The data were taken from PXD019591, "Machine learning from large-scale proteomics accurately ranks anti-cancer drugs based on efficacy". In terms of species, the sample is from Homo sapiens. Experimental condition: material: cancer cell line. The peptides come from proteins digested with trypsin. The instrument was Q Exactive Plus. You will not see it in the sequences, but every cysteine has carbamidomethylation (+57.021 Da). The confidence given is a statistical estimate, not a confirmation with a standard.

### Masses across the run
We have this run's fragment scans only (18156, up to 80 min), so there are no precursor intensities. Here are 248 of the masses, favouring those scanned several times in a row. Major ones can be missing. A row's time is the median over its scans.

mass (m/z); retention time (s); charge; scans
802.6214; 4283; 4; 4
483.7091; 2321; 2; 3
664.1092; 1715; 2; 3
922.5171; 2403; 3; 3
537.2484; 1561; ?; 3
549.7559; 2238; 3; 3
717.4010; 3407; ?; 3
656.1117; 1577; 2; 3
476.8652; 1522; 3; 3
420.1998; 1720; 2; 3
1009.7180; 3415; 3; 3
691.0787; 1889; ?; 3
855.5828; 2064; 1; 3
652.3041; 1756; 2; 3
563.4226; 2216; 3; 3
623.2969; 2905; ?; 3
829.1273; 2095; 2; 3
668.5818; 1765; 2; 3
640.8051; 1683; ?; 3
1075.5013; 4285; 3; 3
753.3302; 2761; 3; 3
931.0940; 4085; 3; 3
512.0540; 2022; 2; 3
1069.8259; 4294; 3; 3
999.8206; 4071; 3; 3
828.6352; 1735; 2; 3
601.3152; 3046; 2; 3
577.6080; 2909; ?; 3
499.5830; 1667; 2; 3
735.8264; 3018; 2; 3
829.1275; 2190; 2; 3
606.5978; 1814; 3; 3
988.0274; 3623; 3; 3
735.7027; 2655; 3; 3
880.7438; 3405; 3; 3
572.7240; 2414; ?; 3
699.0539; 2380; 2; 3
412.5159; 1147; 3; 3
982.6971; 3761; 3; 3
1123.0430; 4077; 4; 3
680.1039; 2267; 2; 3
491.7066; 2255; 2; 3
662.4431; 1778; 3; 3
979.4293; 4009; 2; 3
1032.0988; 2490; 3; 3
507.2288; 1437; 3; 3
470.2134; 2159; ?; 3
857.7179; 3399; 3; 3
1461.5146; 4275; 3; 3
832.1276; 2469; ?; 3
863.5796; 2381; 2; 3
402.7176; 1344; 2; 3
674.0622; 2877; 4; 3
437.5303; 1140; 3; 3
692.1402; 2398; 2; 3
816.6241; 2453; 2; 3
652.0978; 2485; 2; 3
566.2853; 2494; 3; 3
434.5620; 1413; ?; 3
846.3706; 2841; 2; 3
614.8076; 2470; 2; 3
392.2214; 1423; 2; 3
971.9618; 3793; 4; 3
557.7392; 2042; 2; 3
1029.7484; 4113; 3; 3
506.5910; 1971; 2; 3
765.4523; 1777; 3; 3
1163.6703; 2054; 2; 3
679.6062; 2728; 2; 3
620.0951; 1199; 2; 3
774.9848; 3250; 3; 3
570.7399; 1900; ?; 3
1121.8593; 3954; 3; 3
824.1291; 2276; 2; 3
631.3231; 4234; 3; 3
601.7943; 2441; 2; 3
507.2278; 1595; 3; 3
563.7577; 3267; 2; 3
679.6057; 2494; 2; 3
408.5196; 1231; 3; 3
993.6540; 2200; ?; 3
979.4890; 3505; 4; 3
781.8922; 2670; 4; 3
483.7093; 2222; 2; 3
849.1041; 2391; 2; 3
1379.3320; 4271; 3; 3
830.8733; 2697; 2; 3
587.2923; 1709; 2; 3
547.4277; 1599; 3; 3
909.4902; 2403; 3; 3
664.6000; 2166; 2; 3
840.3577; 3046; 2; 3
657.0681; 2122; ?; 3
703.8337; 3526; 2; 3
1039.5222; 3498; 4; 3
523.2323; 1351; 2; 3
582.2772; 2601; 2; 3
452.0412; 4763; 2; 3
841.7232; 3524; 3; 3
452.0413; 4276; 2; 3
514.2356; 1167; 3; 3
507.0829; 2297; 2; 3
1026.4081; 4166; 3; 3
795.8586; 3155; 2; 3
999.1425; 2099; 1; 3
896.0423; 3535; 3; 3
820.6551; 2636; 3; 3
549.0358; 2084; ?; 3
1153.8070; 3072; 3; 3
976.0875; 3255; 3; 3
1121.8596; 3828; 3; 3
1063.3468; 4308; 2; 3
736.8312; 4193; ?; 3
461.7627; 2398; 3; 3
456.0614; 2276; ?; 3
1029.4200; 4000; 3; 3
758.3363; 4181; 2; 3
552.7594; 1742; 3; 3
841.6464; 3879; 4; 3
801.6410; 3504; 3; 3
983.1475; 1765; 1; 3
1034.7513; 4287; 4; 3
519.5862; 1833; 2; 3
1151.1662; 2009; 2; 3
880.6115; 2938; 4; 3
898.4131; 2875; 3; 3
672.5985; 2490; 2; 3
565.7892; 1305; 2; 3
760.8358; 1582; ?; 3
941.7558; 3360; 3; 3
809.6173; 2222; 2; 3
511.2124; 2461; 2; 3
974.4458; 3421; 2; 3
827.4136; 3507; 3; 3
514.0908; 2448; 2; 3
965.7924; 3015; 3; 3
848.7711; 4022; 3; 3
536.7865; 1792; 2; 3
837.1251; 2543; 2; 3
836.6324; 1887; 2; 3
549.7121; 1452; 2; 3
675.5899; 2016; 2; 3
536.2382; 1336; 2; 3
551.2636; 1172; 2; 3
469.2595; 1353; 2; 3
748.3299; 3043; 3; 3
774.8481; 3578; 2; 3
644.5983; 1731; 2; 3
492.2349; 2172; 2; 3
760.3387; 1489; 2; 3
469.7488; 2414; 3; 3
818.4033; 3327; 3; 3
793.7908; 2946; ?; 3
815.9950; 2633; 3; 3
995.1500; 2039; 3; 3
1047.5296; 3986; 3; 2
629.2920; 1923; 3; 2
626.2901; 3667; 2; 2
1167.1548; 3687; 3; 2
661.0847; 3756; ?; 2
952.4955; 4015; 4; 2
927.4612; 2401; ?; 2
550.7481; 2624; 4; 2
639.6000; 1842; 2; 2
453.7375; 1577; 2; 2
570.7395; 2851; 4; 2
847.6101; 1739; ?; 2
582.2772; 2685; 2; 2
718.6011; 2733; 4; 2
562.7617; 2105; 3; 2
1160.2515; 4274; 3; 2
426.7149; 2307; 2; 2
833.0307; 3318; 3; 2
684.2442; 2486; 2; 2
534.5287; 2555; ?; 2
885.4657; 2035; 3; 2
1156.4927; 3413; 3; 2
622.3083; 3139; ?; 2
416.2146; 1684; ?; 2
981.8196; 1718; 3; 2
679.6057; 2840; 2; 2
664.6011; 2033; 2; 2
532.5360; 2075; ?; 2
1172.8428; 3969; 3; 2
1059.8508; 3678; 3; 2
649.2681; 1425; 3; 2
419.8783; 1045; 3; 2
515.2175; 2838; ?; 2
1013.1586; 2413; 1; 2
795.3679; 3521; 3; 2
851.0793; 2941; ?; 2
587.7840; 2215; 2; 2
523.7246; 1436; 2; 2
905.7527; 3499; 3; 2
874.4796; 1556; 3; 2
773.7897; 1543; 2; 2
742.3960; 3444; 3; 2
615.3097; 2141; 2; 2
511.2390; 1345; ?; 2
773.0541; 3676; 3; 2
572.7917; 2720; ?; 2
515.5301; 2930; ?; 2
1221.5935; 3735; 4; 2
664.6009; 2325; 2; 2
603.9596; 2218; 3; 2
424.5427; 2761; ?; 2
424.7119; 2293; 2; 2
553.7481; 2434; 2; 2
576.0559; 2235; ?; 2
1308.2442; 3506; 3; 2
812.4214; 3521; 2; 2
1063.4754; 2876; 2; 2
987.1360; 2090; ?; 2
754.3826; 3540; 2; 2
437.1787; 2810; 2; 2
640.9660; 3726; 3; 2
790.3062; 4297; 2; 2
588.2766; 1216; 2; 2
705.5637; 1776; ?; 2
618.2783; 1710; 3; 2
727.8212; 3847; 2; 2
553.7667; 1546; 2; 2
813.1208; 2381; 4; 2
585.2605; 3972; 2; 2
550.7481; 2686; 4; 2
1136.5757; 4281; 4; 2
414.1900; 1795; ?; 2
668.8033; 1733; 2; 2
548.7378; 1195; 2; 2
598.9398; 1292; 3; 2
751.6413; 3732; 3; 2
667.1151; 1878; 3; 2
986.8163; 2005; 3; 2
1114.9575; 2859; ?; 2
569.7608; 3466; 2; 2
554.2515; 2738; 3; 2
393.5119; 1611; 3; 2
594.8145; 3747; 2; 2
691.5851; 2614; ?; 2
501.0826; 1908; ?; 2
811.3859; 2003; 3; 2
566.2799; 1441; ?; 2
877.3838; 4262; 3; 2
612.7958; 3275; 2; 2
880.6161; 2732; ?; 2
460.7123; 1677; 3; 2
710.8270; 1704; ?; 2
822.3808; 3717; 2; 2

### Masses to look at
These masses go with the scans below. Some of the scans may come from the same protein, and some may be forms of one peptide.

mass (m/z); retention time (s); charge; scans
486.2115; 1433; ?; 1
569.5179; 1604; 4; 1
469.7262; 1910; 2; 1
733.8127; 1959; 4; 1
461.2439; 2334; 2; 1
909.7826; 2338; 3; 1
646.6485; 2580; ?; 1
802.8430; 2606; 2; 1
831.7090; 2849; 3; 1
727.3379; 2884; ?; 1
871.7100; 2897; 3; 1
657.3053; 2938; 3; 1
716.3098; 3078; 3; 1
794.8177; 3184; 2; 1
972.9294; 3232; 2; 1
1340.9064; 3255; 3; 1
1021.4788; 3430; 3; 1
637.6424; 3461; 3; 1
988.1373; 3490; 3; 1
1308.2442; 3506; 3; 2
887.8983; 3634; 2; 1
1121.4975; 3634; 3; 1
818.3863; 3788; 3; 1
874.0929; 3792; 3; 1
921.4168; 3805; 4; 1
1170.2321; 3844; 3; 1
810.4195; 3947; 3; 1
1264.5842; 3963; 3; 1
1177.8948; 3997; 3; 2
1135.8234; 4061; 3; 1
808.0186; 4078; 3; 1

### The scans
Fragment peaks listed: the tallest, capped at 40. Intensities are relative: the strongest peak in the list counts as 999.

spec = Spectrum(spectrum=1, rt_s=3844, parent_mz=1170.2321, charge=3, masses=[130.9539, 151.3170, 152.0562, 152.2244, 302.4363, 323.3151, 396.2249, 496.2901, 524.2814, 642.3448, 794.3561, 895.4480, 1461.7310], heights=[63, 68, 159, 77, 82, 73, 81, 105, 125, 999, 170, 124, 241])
Annotated peaks:
internal GPQL	396.22
a_6	496.29
b_6	524.28
y_6	642.34
b_9	895.45
Leading candidate: GAGPQLLEELDNAPGSDAAELELAPART(ph)PPDSVK 35%; else GAGPQLLEELDNAPGS(ph)DAAELELAPARTPPDSVK 20%; else other 45%
The site of the modification is ambiguous.
Source protein: Zinc finger HIT domain-containing protein 2 (ZNHIT2, Q9UHR6), if the peptide is right

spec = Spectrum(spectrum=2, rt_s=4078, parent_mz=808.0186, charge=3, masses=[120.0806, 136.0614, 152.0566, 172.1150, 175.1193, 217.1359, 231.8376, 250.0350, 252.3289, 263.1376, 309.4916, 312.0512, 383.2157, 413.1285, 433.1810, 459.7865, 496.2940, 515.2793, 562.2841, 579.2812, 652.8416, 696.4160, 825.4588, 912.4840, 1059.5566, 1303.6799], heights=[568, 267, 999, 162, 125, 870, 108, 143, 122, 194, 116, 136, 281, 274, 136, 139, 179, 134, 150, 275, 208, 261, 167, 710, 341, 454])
Annotated peaks:
imm. F	120.08
y_1	175.12
a_2	217.14
y_3	383.22
y_4	496.29
y_6	696.42
y_7	825.46
y_8	912.48
y_9	1059.56
y_11	1303.68
Leading candidate: MLNS(ph)SFEDDPFFSESILAHR 50%; else MLNSS(ph)FEDDPFFSESILAHR 40%
The site of the modification is ambiguous.
Source protein: Myeloid leukemia factor 1 (MLF1, P58340)

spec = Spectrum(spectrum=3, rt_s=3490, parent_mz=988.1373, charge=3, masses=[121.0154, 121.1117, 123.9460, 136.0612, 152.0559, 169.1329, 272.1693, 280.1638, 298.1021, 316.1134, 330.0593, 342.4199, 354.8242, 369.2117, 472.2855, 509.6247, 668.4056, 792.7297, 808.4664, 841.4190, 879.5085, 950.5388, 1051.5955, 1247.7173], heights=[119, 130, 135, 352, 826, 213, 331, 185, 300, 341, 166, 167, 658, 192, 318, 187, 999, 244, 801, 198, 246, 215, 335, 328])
Annotated peaks:
y_2	272.17
b_3-18	298.10
b_3	316.11
y_7-98^2	369.21
y_4	472.29
y_6	668.41
y_8-98	808.47
y_9-98	879.51
y_10-98	950.54
y_11-98	1051.60
y_13-98	1247.72
Leading candidate: EADLPMTAASHSSAFTPVTAAAS(ph)PVSLPR 90%
Source protein: DDB1- and CUL4-associated factor 1 (DCAF1, Q9Y4B6)

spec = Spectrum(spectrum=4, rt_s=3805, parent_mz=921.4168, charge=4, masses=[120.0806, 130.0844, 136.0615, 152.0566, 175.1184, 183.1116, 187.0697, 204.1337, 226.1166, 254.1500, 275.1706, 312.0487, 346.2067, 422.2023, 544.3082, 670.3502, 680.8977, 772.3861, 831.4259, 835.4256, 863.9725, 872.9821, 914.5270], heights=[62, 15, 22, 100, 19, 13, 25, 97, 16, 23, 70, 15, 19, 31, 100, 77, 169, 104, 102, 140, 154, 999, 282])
Annotated peaks:
imm. F	120.08
y_1-17	130.08
b_2	187.07
y_2	204.13
y_3	275.17
y_4	346.21
y_6	544.31
y_8-98	670.35
Leading candidate: EGITGPPADSSKPIGPDDAIDALSSDFTCGS(ph)PTAAGK 55%; else other 45%
Source protein: Calpastatin (CAST, P20810), if the peptide is right

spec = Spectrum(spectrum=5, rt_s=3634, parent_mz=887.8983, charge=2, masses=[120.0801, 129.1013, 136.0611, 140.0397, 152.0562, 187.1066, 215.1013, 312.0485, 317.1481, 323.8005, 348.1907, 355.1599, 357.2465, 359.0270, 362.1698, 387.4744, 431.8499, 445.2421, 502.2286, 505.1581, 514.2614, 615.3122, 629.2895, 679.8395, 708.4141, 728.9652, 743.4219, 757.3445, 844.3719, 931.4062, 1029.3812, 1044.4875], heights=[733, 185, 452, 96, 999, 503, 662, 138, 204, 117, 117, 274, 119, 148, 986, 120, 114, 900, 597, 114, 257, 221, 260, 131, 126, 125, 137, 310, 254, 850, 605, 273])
Annotated peaks:
imm. F	120.08
y_1-18	129.10
a_2	187.11
b_2	215.10
y_3	348.19
b_3	362.17
y_4	445.24
y_5-98	514.26
b_6-18	615.31
y_6-98	629.29
y_8-98	757.34
y_9-98	844.37
y_10-98	931.41
y_10	1029.38
y_11-98	1044.49
Leading candidate: DVFLSAISSGADS(ph)PNSK 98%
Source protein: Tudor domain-containing protein 7 (TDRD7, Q8NHU6)

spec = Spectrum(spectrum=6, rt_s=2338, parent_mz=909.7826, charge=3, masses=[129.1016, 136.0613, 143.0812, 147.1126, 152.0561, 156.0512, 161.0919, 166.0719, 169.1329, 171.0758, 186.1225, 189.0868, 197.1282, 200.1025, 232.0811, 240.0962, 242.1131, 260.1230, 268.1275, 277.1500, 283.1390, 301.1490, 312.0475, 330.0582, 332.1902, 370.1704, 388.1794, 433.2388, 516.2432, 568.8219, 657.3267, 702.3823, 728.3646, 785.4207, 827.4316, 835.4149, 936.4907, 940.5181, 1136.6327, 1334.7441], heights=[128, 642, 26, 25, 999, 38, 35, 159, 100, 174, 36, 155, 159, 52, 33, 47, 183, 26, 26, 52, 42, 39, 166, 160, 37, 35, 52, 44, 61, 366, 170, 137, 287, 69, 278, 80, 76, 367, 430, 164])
Annotated peaks:
y_1-18	129.10
y_1	147.11
a_2	161.09
internal PV-28	169.13
b_2-18	171.08
internal GK	186.12
b_2	189.09
internal PV	197.13
internal AQ	200.10
b_3-18	242.11
b_3	260.12
internal TAQ-18	283.14
internal TAQ	301.15
y_3	332.19
b_4-18	370.17
b_4	388.18
y_4	433.24
b_5	516.24
y_11^2	568.82
y_6	657.33
y_14-98^2	702.38
y_7	728.36
y_8	827.43
y_16^2	835.41
y_19-98^2	936.49
y_9	940.52
y_11	1136.63
y_13	1334.74
Leading candidate: STAQQELDGKPAS(ph)PTPVIVASHTANK 98%
Source protein: Coatomer subunit beta' (COPB2, P35606)

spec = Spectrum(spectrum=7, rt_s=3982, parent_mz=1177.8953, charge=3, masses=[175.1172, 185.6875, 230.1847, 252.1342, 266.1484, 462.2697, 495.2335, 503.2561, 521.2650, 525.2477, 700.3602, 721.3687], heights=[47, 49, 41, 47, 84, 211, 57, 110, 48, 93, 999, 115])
Annotated peaks:
y_1	175.12
internal PPG	252.13
internal PPA	266.15
internal PPAPV	462.27
b_6	525.25
y_6	700.36
b_8	721.37
Leading candidate: GAMPPAPVPAGTPAPPGPATMMPDGTLGLT(ph)PPTTER 45%; else GAMPPAPVPAGTPAPPGPATMMPDGT(ph)LGLTPPTTER 10%; else GAMPPAPVPAGT(ph)PAPPGPATMMPDGTLGLTPPTTER 5%; else other 40%
The site of the modification is ambiguous.
Source protein: Non-POU domain-containing octamer-binding protein (NONO, Q15233), if the peptide is right

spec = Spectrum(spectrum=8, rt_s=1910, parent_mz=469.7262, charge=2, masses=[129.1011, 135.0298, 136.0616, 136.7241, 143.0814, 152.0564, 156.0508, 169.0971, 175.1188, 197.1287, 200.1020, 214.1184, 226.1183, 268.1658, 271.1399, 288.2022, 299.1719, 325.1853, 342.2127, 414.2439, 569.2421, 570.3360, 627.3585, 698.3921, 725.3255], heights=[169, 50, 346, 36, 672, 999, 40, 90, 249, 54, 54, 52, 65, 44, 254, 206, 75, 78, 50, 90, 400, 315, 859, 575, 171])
Annotated peaks:
b_2	143.08
y_1	175.12
internal AAG	200.10
b_3	214.12
b_4	271.14
y_2	288.20
internal AAGV	299.17
y_4-98	414.24
y_5	569.24
y_6-98	570.34
y_7-98	627.36
y_8-98	698.39
Leading candidate: AAAGVGGS(ph)LR 99%
Source protein: Leucine zipper putative tumor suppressor 2 (LZTS2, Q9BRK4)

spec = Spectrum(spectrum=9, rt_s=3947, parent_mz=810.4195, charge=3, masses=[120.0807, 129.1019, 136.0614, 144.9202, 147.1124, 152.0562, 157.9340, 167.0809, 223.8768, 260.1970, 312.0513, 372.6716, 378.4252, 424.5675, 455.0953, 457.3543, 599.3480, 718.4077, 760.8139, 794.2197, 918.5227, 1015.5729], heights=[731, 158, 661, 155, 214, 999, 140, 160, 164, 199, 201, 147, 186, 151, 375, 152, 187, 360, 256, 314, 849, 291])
Annotated peaks:
imm. F	120.08
y_1-18	129.10
y_1	147.11
y_2	260.20
y_12-98^2	599.35
y_7	718.41
y_9	918.52
y_10	1015.57
Leading candidate: KPAFNLSAFGTLS(ph)PSLGNSSILK 60%; else KPAFNLS(ph)AFGTLSPSLGNSSILK 15%; else KPAFNLSAFGT(ph)LSPSLGNSSILK 15%
The site of the modification is ambiguous.
Source protein: Nuclear pore complex protein Nup153 (NUP153, P49790)

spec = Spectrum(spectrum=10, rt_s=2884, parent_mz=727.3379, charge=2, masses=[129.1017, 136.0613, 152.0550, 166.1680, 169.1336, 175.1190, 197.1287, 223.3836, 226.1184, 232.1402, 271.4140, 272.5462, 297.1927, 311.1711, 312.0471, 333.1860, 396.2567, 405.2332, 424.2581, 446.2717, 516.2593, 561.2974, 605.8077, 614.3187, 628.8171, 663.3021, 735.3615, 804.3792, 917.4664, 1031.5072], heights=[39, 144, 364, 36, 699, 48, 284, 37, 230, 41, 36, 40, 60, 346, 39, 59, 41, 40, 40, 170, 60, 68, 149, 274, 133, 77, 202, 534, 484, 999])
Annotated peaks:
internal PV-28	169.13
y_1	175.12
internal PV	197.13
b_3	226.12
y_2	232.14
internal PVN	311.17
y_3	333.19
internal PVNI	424.26
y_4	446.27
y_10-98^2	516.26
y_5	561.30
y_12-98^2	614.32
y_12^2	663.30
y_7	735.36
y_8-98	804.38
y_9-98	917.47
y_10-98	1031.51
Leading candidate: GAPVNIS(ph)SSDLTGR 98%
Source protein: Isoform 2 of Casein kinase I isoform delta (CSNK1D, P48730-2) (or a close relative)

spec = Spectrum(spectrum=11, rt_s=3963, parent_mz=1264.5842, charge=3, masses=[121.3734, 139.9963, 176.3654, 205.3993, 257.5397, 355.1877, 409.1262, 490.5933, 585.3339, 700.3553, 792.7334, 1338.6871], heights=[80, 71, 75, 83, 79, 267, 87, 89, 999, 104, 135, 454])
Annotated peaks:
y_5	585.33
y_6	700.36
y_12	1338.69
Leading candidate: AEPMPSASSAPPASSLYSS(ph)PVNSSAPLAEDIDPELAR 15%; else AEPMPSASSAPPASSLY(ph)SSPVNSSAPLAEDIDPELAR 10%; else other 75%
The site of the modification is ambiguous.
Source protein: Hepatocyte growth factor-regulated tyrosine kinase substrate (HGS, O14964), if the peptide is right

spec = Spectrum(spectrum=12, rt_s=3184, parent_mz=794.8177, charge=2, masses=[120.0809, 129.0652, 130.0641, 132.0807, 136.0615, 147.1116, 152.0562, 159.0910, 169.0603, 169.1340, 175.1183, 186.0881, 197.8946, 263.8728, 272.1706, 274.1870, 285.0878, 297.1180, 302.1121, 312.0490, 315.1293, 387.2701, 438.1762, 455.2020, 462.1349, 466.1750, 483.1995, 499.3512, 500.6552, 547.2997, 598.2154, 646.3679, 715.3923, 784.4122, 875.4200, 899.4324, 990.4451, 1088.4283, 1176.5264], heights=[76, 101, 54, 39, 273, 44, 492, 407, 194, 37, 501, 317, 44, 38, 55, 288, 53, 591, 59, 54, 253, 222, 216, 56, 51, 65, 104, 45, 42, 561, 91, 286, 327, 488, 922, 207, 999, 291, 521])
Annotated peaks:
imm. W	159.09
b_2-18	169.06
y_1	175.12
internal GQ	186.09
y_2	274.19
b_3-18	297.12
internal WD	302.11
b_3	315.13
y_3	387.27
b_4-18	483.20
y_4	547.30
y_5	646.37
y_6-98	715.39
y_7-98	875.42
y_8-98	990.45
y_8	1088.43
y_9-98	1176.53
Leading candidate: EGQWDCS(ph)VCLVR 99%
Source protein: E3 SUMO-protein ligase RanBP2 (RANBP2, P49792)

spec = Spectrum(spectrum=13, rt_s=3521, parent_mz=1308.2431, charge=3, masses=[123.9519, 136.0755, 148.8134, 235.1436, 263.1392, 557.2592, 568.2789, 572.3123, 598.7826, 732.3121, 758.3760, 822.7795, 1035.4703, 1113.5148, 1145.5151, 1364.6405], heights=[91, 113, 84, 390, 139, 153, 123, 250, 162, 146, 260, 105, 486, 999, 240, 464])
Annotated peaks:
imm. Y	136.08
a_2	235.14
b_2	263.14
y_10^2	557.26
b_5-18	568.28
y_5	572.31
y_11-98^2	598.78
y_7	758.38
b_10	1113.51
y_13-98	1364.64
Leading candidate: YVEPPEMIGPMRPEQFSDEVEPAT(ph)PEEGEPATQR 60%; else other 40%
Source protein: G antigen 13 (GAGE13, Q4V321) (or a close relative), if the peptide is right

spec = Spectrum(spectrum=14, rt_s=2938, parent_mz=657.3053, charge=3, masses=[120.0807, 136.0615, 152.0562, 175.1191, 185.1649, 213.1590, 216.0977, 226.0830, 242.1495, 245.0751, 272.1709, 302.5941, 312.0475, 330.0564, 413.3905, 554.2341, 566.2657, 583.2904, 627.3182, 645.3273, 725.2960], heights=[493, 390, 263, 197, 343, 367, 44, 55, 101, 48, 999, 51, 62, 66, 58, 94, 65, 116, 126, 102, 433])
Annotated peaks:
imm. F	120.08
y_1	175.12
a_2	185.16
b_2	213.16
internal SQ	216.10
internal LQ	242.15
internal DE	245.08
y_2	272.17
y_4	554.23
y_6-98	627.32
y_6	725.30
Leading candidate: VLLQASQDENFGNTT(ph)PR 75%; else VLLQASQDENFGNT(ph)TPR 15%
The site of the modification is ambiguous.
Source protein: Nuclear pore complex protein Nup107 (NUP107, P57740)

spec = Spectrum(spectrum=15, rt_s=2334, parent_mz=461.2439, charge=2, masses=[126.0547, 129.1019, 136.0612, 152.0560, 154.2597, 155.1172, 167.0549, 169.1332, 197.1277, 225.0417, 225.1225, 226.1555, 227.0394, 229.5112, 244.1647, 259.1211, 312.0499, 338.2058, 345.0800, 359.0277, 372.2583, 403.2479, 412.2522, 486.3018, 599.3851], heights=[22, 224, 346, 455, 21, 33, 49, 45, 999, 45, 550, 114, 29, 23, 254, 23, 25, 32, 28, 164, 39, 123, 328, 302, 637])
Annotated peaks:
y_1-18	129.10
b_2-98	225.12
y_2-18	226.16
y_2	244.16
b_3-98	338.21
y_3	372.26
p-98^2	412.25
y_4	486.30
y_5	599.39
Leading candidate: (ac)-S(ph)LLNKPK 99%
Source protein: Small nuclear ribonucleoprotein Sm D2 (SNRPD2, P62316)

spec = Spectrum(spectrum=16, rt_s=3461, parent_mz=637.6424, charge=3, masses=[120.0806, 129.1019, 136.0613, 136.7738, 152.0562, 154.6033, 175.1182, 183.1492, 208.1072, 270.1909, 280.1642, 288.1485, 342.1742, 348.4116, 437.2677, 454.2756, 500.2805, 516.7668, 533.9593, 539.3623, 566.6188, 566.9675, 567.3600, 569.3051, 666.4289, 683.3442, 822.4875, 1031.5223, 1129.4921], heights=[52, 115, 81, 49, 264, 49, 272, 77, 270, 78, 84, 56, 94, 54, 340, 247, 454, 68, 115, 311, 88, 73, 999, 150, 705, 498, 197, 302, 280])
Annotated peaks:
y_1	175.12
b_2	270.19
y_6-98^2	342.17
b_4	454.28
y_4	500.28
a_5	539.36
b_5	567.36
y_5-98	569.31
b_6	666.43
y_6-98	683.34
b_8-98	822.49
Leading candidate: RIPSIVSS(ph)PLNS(ph)PLDR 80%; else RIPSIVS(ph)SPLNS(ph)PLDR 15%
The site of the modification is ambiguous.
Source protein: Nuclear pore complex protein Nup153 (NUP153, P49790)

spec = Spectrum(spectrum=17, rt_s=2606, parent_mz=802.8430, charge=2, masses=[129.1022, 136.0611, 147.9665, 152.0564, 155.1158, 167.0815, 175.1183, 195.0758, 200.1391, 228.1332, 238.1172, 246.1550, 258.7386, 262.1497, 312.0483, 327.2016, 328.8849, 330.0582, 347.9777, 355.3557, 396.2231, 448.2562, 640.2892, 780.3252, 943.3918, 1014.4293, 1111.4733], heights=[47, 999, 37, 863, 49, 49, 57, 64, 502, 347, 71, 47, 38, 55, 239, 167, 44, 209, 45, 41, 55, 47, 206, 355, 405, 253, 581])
Annotated peaks:
y_1	175.12
a_2	200.14
b_2	228.13
y_2	262.15
b_3	327.20
b_4-98	396.22
y_11-98^2	640.29
y_6	780.33
y_7	943.39
y_8	1014.43
y_9	1111.47
Leading candidate: NLVS(ph)PAYCTQESR 99%
Source protein: Gamma-taxilin (TXLNG, Q9NUQ3)

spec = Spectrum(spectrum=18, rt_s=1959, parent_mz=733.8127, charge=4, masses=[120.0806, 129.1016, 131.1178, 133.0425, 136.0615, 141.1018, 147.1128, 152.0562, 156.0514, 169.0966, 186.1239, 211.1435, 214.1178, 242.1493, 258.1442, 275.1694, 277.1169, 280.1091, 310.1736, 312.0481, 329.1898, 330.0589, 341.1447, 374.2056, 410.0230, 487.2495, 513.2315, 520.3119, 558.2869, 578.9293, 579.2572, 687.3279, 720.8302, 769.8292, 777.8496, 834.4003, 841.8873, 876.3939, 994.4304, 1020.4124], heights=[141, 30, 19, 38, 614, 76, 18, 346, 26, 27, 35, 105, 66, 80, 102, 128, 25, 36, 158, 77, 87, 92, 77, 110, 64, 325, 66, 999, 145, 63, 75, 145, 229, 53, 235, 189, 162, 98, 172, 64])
Annotated peaks:
imm. F	120.08
y_1-18	129.10
imm. C(cam)	133.04
y_1	147.11
b_2-98	169.10
y_2-17	258.14
y_2	275.17
internal PDQ	341.14
y_4	487.25
y_5	558.29
y_6	687.33
b_13-98^2	720.83
b_13^2	769.83
b_14-98^2	777.85
y_7	834.40
b_15-98^2	841.89
y_8	994.43
Leading candidate: S(ph)VEDVRPHHTDANNQSACFEAPDQK 70%; else SVEDVRPHHT(ph)DANNQSACFEAPDQK 20%
The site of the modification is ambiguous.
Source protein: Protein PRRC2C (PRRC2C, Q9Y520)

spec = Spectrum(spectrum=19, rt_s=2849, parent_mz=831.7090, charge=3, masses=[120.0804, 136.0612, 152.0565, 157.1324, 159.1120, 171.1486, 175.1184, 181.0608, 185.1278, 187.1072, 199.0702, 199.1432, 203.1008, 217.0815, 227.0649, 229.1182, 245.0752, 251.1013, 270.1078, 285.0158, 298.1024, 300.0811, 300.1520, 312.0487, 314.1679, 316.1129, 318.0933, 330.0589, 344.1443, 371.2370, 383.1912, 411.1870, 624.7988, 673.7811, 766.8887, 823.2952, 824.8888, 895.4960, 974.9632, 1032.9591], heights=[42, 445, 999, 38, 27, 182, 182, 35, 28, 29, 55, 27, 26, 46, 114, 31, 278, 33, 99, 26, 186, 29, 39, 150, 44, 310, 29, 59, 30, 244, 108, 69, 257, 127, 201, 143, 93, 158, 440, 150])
Annotated peaks:
y_1	175.12
a_2	217.08
b_2-18	227.06
b_2	245.08
b_3-18	298.10
internal DDS-18	300.08
internal DAL	300.15
b_3	316.11
internal DDS	318.09
internal LDD	344.14
y_3	371.24
b_4-18	411.19
y_16^2	824.89
y_9-98	895.50
y_20^2	1032.96
Leading candidate: EDALDDSVSSSSVHASPLASS(ph)PVR 50%; else EDALDDSVSSSSVHAS(ph)PLASSPVR 25%; else EDALDDSVSSSSVHASPLAS(ph)SPVR 15%
The site of the modification is ambiguous.
Source protein: E3 SUMO-protein ligase RanBP2 (RANBP2, P49792) (or a close relative)

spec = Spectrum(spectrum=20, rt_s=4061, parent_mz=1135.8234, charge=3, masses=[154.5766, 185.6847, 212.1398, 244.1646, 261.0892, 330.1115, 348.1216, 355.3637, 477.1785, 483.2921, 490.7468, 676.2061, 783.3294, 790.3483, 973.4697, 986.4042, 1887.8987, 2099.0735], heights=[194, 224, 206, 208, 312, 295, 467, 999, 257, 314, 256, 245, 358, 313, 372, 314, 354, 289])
Annotated peaks:
y_2	244.16
b_2	261.09
b_3-18	330.11
b_3	348.12
y_5-98	483.29
y_7	783.33
y_10-98	973.47
Leading candidate: MESMEIIEEIQCQTQQENLSSNSDGIS(ph)PK 60%; else other 40%
Source protein: Serine/threonine-protein kinase ATR (ATR, Q13535), if the peptide is right

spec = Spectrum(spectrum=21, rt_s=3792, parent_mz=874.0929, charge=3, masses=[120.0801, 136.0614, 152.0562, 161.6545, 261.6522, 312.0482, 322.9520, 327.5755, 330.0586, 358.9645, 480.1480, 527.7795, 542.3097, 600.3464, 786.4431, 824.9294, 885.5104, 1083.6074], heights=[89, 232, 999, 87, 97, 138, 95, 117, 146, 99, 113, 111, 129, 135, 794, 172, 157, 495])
Annotated peaks:
imm. F	120.08
y_10^2	542.31
y_5	600.35
y_7	786.44
y_8	885.51
y_10	1083.61
Leading candidate: S(ph)PFSAVGESNLPSPSPTVSVNPLTR 25%; else SPFSAVGESNLPS(ph)PSPTVSVNPLTR 15%; else SPFSAVGESNLPSPS(ph)PTVSVNPLTR 10%; else other 50%
The site of the modification is ambiguous.
Source protein: Histone-lysine N-methyltransferase ASH1L (ASH1L, Q9NR48), if the peptide is right

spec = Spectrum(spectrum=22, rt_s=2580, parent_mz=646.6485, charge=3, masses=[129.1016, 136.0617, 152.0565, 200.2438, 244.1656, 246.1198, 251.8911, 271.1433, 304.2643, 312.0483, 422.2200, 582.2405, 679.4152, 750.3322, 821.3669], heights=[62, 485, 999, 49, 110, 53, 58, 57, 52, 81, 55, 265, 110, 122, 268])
Annotated peaks:
y_1-18	129.10
y_2	244.17
b_6	582.24
y_7	679.42
b_8	750.33
b_9	821.37
Leading candidate: HGGVCAPAAVATS(ph)PPGAIPK 80%; else HGGVCAPAAVAT(ph)SPPGAIPK 10%
The site of the modification is ambiguous.
Source protein: Transforming acidic coiled-coil-containing protein 3 (TACC3, Q9Y6A5)

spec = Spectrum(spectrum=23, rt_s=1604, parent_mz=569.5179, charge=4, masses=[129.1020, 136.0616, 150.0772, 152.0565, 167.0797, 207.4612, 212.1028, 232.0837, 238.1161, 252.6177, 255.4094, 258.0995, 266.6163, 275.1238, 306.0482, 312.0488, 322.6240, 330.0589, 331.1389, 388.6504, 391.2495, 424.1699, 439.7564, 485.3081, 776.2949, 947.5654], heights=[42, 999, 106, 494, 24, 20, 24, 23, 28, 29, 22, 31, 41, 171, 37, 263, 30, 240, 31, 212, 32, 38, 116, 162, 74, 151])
Annotated peaks:
y_1-18	129.10
b_4^2	266.62
b_2	275.12
b_5-17^2	322.62
b_5^2	331.14
b_6^2	388.65
y_7^2	391.25
b_7^2	424.17
y_4	485.31
b_6	776.29
y_9-98	947.57
Leading candidate: HHQEEDAGPTQPS(ph)PAKPQLK 90%
Source protein: INO80 complex subunit B (INO80B, Q9C086)

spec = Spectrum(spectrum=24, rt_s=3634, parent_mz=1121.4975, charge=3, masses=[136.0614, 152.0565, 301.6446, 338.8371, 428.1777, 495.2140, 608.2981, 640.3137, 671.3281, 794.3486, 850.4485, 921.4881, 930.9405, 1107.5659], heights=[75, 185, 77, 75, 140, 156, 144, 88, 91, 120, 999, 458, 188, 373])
Annotated peaks:
internal PSDQ	428.18
y_5	640.31
y_7	850.45
y_8	921.49
y_15^2	930.94
y_9	1107.57
Leading candidate: LRS(ph)YEDMIGEEVPSDQYYWAPLAQHER 50%; else LRSY(ph)EDMIGEEVPSDQYYWAPLAQHER 10%; else other 40%
The site of the modification is ambiguous.
Source protein: Catenin delta-1 (CTNND1, O60716), if the peptide is right

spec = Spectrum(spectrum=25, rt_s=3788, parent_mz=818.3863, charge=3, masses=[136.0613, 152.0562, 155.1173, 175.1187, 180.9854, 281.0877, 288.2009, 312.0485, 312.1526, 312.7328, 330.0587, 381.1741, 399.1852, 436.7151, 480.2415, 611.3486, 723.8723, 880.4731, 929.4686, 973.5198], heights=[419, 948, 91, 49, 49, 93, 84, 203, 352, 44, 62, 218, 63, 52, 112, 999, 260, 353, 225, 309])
Annotated peaks:
y_1	175.12
b_2	281.09
y_2	288.20
b_3-98	312.15
b_4-98	399.19
y_5	611.35
y_15-98^2	723.87
y_18-98^2	880.47
y_18^2	929.47
y_20-98^2	973.52
Leading candidate: S(ph)LESVLSLGPRPTGGGSS(ph)PPEIR 70%; else S(ph)LESVLSLGPRPTGGGS(ph)SPPEIR 15%; else S(ph)LESVLSLGPRPT(ph)GGGSSPPEIR 5%
The site of the modification is ambiguous.
Source protein: Non-receptor tyrosine-protein kinase TNK1 (TNK1, Q13470)

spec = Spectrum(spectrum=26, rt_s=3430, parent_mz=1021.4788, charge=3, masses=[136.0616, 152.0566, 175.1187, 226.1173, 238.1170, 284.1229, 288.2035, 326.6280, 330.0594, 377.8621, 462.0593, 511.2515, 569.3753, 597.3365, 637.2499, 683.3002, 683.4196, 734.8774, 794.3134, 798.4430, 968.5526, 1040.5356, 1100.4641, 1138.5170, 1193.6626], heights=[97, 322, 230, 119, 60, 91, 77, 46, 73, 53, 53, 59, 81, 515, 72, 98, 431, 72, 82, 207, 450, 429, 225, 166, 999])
Annotated peaks:
y_1	175.12
internal PQ	226.12
internal PGE	284.12
y_2	288.20
internal PQGLD	511.25
y_5	569.38
y_11^2	597.34
y_6	683.42
y_7	798.44
y_9	968.55
b_11-98	1100.46
y_11	1193.66
Leading candidate: (pyro)-QPPGTQQSHSS(ph)PGEITSSPQGLDNPALLR 35%; else (pyro)-QPPGTQQSHS(ph)SPGEITSSPQGLDNPALLR 15%; else (pyro)-QPPGTQQSHSSPGEITSS(ph)PQGLDNPALLR 15%; else (pyro)-QPPGTQQS(ph)HSSPGEITSSPQGLDNPALLR 10%; else other 25%
The site of the modification is ambiguous.
Source protein: Protein DDI1 homolog 2 (DDI2, Q5TDH0), if the peptide is right

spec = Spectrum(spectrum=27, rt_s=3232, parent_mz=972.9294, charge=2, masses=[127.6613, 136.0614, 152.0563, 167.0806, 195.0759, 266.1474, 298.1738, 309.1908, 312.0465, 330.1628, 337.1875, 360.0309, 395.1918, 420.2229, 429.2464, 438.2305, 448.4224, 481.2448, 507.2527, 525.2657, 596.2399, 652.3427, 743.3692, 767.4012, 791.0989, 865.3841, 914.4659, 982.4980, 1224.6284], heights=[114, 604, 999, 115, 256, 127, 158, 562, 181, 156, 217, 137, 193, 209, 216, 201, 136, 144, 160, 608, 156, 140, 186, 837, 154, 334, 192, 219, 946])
Annotated peaks:
internal PVT	298.17
b_4-98	337.19
y_4	429.25
b_5-98	438.23
b_6-98	525.27
y_5	596.24
y_8-98	767.40
y_8	865.38
y_9-98	914.47
b_11-98	982.50
y_13-98	1224.63
Leading candidate: AS(ph)PVTSPAAAFPTAS(ph)PANK 65%; else ASPVTS(ph)PAAAFPTAS(ph)PANK 15%; else ASPVT(ph)SPAAAFPTAS(ph)PANK 5%; else other 15%
The site of the modification is ambiguous.
Source protein: Bromodomain adjacent to zinc finger domain protein 2A (BAZ2A, Q9UIF9)

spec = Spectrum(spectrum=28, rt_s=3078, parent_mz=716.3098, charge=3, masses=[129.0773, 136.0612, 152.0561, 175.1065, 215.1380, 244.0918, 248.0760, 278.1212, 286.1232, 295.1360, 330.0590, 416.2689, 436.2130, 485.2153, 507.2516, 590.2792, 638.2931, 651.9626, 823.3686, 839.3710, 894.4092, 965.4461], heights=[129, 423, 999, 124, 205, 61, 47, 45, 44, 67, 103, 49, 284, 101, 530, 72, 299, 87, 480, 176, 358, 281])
Annotated peaks:
internal TL	215.14
y_4	436.21
y_5	507.25
y_6	638.29
y_8	823.37
y_9	894.41
y_10	965.45
Leading candidate: AM(ox)TLS(ph)PQEEVAAGQMASSSR 80%; else AM(ox)T(ph)LSPQEEVAAGQMASSSR 10%
The site of the modification is ambiguous.
Source protein: Transforming acidic coiled-coil-containing protein 3 (TACC3, Q9Y6A5)

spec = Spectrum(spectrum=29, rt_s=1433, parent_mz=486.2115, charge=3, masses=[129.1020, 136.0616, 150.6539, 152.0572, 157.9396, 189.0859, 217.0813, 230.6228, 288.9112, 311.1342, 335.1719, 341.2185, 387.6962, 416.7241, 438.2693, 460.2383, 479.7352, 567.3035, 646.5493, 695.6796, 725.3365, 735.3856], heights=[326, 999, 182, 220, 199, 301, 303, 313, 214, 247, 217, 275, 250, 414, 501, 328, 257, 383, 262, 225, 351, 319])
Annotated peaks:
a_2	189.09
b_2	217.08
y_8^2	416.72
y_9^2	460.24
y_5	567.30
y_7	735.39
Leading candidate: SEPS(ph)GSPPAPAHSR 60%; else SEPSGS(ph)PPAPAHSR 20%; else S(ph)EPSGSPPAPAHSR 10%
The site of the modification is ambiguous.
Source protein: Transcription factor SOX-1 (SOX1, O00570)

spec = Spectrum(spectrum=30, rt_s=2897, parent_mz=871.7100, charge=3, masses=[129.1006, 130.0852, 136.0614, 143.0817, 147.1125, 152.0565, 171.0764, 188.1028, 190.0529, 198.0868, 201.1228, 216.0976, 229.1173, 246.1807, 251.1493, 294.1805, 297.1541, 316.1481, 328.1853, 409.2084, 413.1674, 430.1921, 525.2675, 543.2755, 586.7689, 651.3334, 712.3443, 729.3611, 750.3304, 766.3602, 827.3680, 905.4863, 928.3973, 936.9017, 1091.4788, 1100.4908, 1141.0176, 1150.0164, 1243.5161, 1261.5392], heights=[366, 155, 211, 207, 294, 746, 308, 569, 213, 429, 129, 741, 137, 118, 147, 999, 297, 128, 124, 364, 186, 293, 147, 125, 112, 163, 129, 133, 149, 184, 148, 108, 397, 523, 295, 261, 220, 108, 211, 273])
Annotated peaks:
y_1-18	129.10
y_1-17	130.09
y_1	147.11
a_2	188.10
b_2-18	198.09
internal TV	201.12
b_2	216.10
internal DL	229.12
internal HI	251.15
y_2	294.18
b_3-18	297.15
internal TVD	316.15
internal VDL	328.19
y_3	409.21
b_4-17	413.17
b_4	430.19
b_5-18	525.27
b_5	543.28
y_5	651.33
y_6	766.36
y_11-98	1261.54
Leading candidate: NTVDLVTTCHIHSS(ph)SDDEIDFK 35%; else NTVDLVTTCHIHS(ph)SSDDEIDFK 35%; else NTVDLVTTCHIHSSS(ph)DDEIDFK 15%
The site of the modification is ambiguous.
Source protein: Serine/threonine-protein phosphatase 6 regulatory subunit 3 (PPP6R3, Q5H9R7)

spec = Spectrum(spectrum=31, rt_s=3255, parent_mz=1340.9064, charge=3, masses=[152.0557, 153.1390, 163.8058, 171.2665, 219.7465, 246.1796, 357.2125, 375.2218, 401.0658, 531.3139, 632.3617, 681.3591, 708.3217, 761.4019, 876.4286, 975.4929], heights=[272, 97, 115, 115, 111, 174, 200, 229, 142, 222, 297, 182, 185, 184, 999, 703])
Annotated peaks:
y_2	246.18
y_3-18	357.21
y_3	375.22
y_5	531.31
y_6	632.36
y_7	761.40
y_8	876.43
y_9	975.49
Leading candidate: VQGEAVSNIQENTQT(ph)PTVQEES(ph)EEEEVDETGVEVK 15%; else VQGEAVS(ph)NIQENTQT(ph)PTVQEESEEEEVDETGVEVK 15%; else VQGEAVSNIQENT(ph)QT(ph)PTVQEESEEEEVDETGVEVK 5%; else VQGEAVSNIQENTQT(ph)PT(ph)VQEESEEEEVDETGVEVK 5%; else other 60%
The site of the modification is ambiguous.
Source protein: Nascent polypeptide-associated complex subunit alpha (NACA, Q13765), if the peptide is right

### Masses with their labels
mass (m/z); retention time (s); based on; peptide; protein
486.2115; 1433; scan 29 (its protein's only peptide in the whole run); SEPS(ph)GSPPAPAHSR (site uncertain); SOX1 (rests on one peptide)
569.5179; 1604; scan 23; HHQEEDAGPTQPS(ph)PAKPQLK; INO80B
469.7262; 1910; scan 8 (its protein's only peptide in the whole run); AAAGVGGS(ph)LR; LZTS2 (rests on one peptide)
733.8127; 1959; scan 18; S(ph)VEDVRPHHTDANNQSACFEAPDQK (site uncertain); PRRC2C
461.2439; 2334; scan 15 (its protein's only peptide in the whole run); (ac)-S(ph)LLNKPK; SNRPD2 (rests on one peptide)
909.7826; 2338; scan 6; STAQQELDGKPAS(ph)PTPVIVASHTANK; COPB2
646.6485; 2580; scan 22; HGGVCAPAAVATS(ph)PPGAIPK (site uncertain); TACC3
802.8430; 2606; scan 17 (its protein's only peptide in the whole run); NLVS(ph)PAYCTQESR; TXLNG (rests on one peptide)
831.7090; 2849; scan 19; EDALDDSVSSSSVHASPLASS(ph)PVR (site uncertain); RANBP2 (or a close relative)
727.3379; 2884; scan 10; GAPVNIS(ph)SSDLTGR; CSNK1D (or a close relative)
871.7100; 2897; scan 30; NTVDLVTTCHIHSS(ph)SDDEIDFK (site uncertain); PPP6R3
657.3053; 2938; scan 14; VLLQASQDENFGNTT(ph)PR (site uncertain); NUP107
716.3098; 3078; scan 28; AM(ox)TLS(ph)PQEEVAAGQMASSSR (site uncertain); TACC3
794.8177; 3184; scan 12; EGQWDCS(ph)VCLVR; RANBP2
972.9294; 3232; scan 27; AS(ph)PVTSPAAAFPTAS(ph)PANK (site uncertain); BAZ2A
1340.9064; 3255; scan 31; VQGEAVSNIQENTQT(ph)PTVQEES(ph)EEEEVDETGVEVK (only a guess); NACA, if the peptide is right
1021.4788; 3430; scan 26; (pyro)-QPPGTQQSHSS(ph)PGEITSSPQGLDNPALLR (only a guess); DDI2, if the peptide is right
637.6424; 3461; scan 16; RIPSIVSS(ph)PLNS(ph)PLDR (site uncertain); NUP153
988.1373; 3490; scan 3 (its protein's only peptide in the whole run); EADLPMTAASHSSAFTPVTAAAS(ph)PVSLPR; DCAF1 (rests on one peptide)
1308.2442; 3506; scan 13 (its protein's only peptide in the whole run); YVEPPEMIGPMRPEQFSDEVEPAT(ph)PEEGEPATQR (uncertain); GAGE13 (or a close relative), if the peptide is right (rests on one peptide)
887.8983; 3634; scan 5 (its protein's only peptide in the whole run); DVFLSAISSGADS(ph)PNSK; TDRD7 (rests on one peptide)
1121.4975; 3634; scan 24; LRS(ph)YEDMIGEEVPSDQYYWAPLAQHER (only a guess); CTNND1, if the peptide is right
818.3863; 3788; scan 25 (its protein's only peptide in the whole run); S(ph)LESVLSLGPRPTGGGSS(ph)PPEIR (site uncertain); TNK1 (rests on one peptide)
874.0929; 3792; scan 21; S(ph)PFSAVGESNLPSPSPTVSVNPLTR (only a guess); ASH1L, if the peptide is right
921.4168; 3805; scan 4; EGITGPPADSSKPIGPDDAIDALSSDFTCGS(ph)PTAAGK (uncertain); CAST, if the peptide is right
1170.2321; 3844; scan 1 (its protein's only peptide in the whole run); GAGPQLLEELDNAPGSDAAELELAPART(ph)PPDSVK (only a guess); ZNHIT2, if the peptide is right (rests on one peptide)
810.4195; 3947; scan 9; KPAFNLSAFGTLS(ph)PSLGNSSILK (site uncertain); NUP153
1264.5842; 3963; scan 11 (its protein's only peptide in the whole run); AEPMPSASSAPPASSLYSS(ph)PVNSSAPLAEDIDPELAR (only a guess); HGS, if the peptide is right (rests on one peptide)
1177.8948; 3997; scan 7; GAMPPAPVPAGTPAPPGPATMMPDGTLGLT(ph)PPTTER (only a guess); NONO, if the peptide is right
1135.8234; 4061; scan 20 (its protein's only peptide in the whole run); MESMEIIEEIQCQTQQENLSSNSDGIS(ph)PK (uncertain); ATR, if the peptide is right (rests on one peptide)
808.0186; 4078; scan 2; MLNS(ph)SFEDDPFFSESILAHR (site uncertain); MLF1

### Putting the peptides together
- Scans 9 and 16: 2 peptides of Nuclear pore complex protein Nup153 (NUP153, P49790). These scans cover residues 228-250 and 327-342 of its 1475 residues.
- Scans 12 and 19: 2 peptides of E3 SUMO-protein ligase RanBP2 (RANBP2, P49792). These scans cover residues 1607-1618 and 2231-2254 of its 3224 residues. 1 of the peptides could also come from a close relative.
- Scans 22 and 28: 2 peptides of Transforming acidic coiled-coil-containing protein 3 (TACC3, Q9Y6A5). These scans cover residues 238-257 and 313-332 of its 838 residues.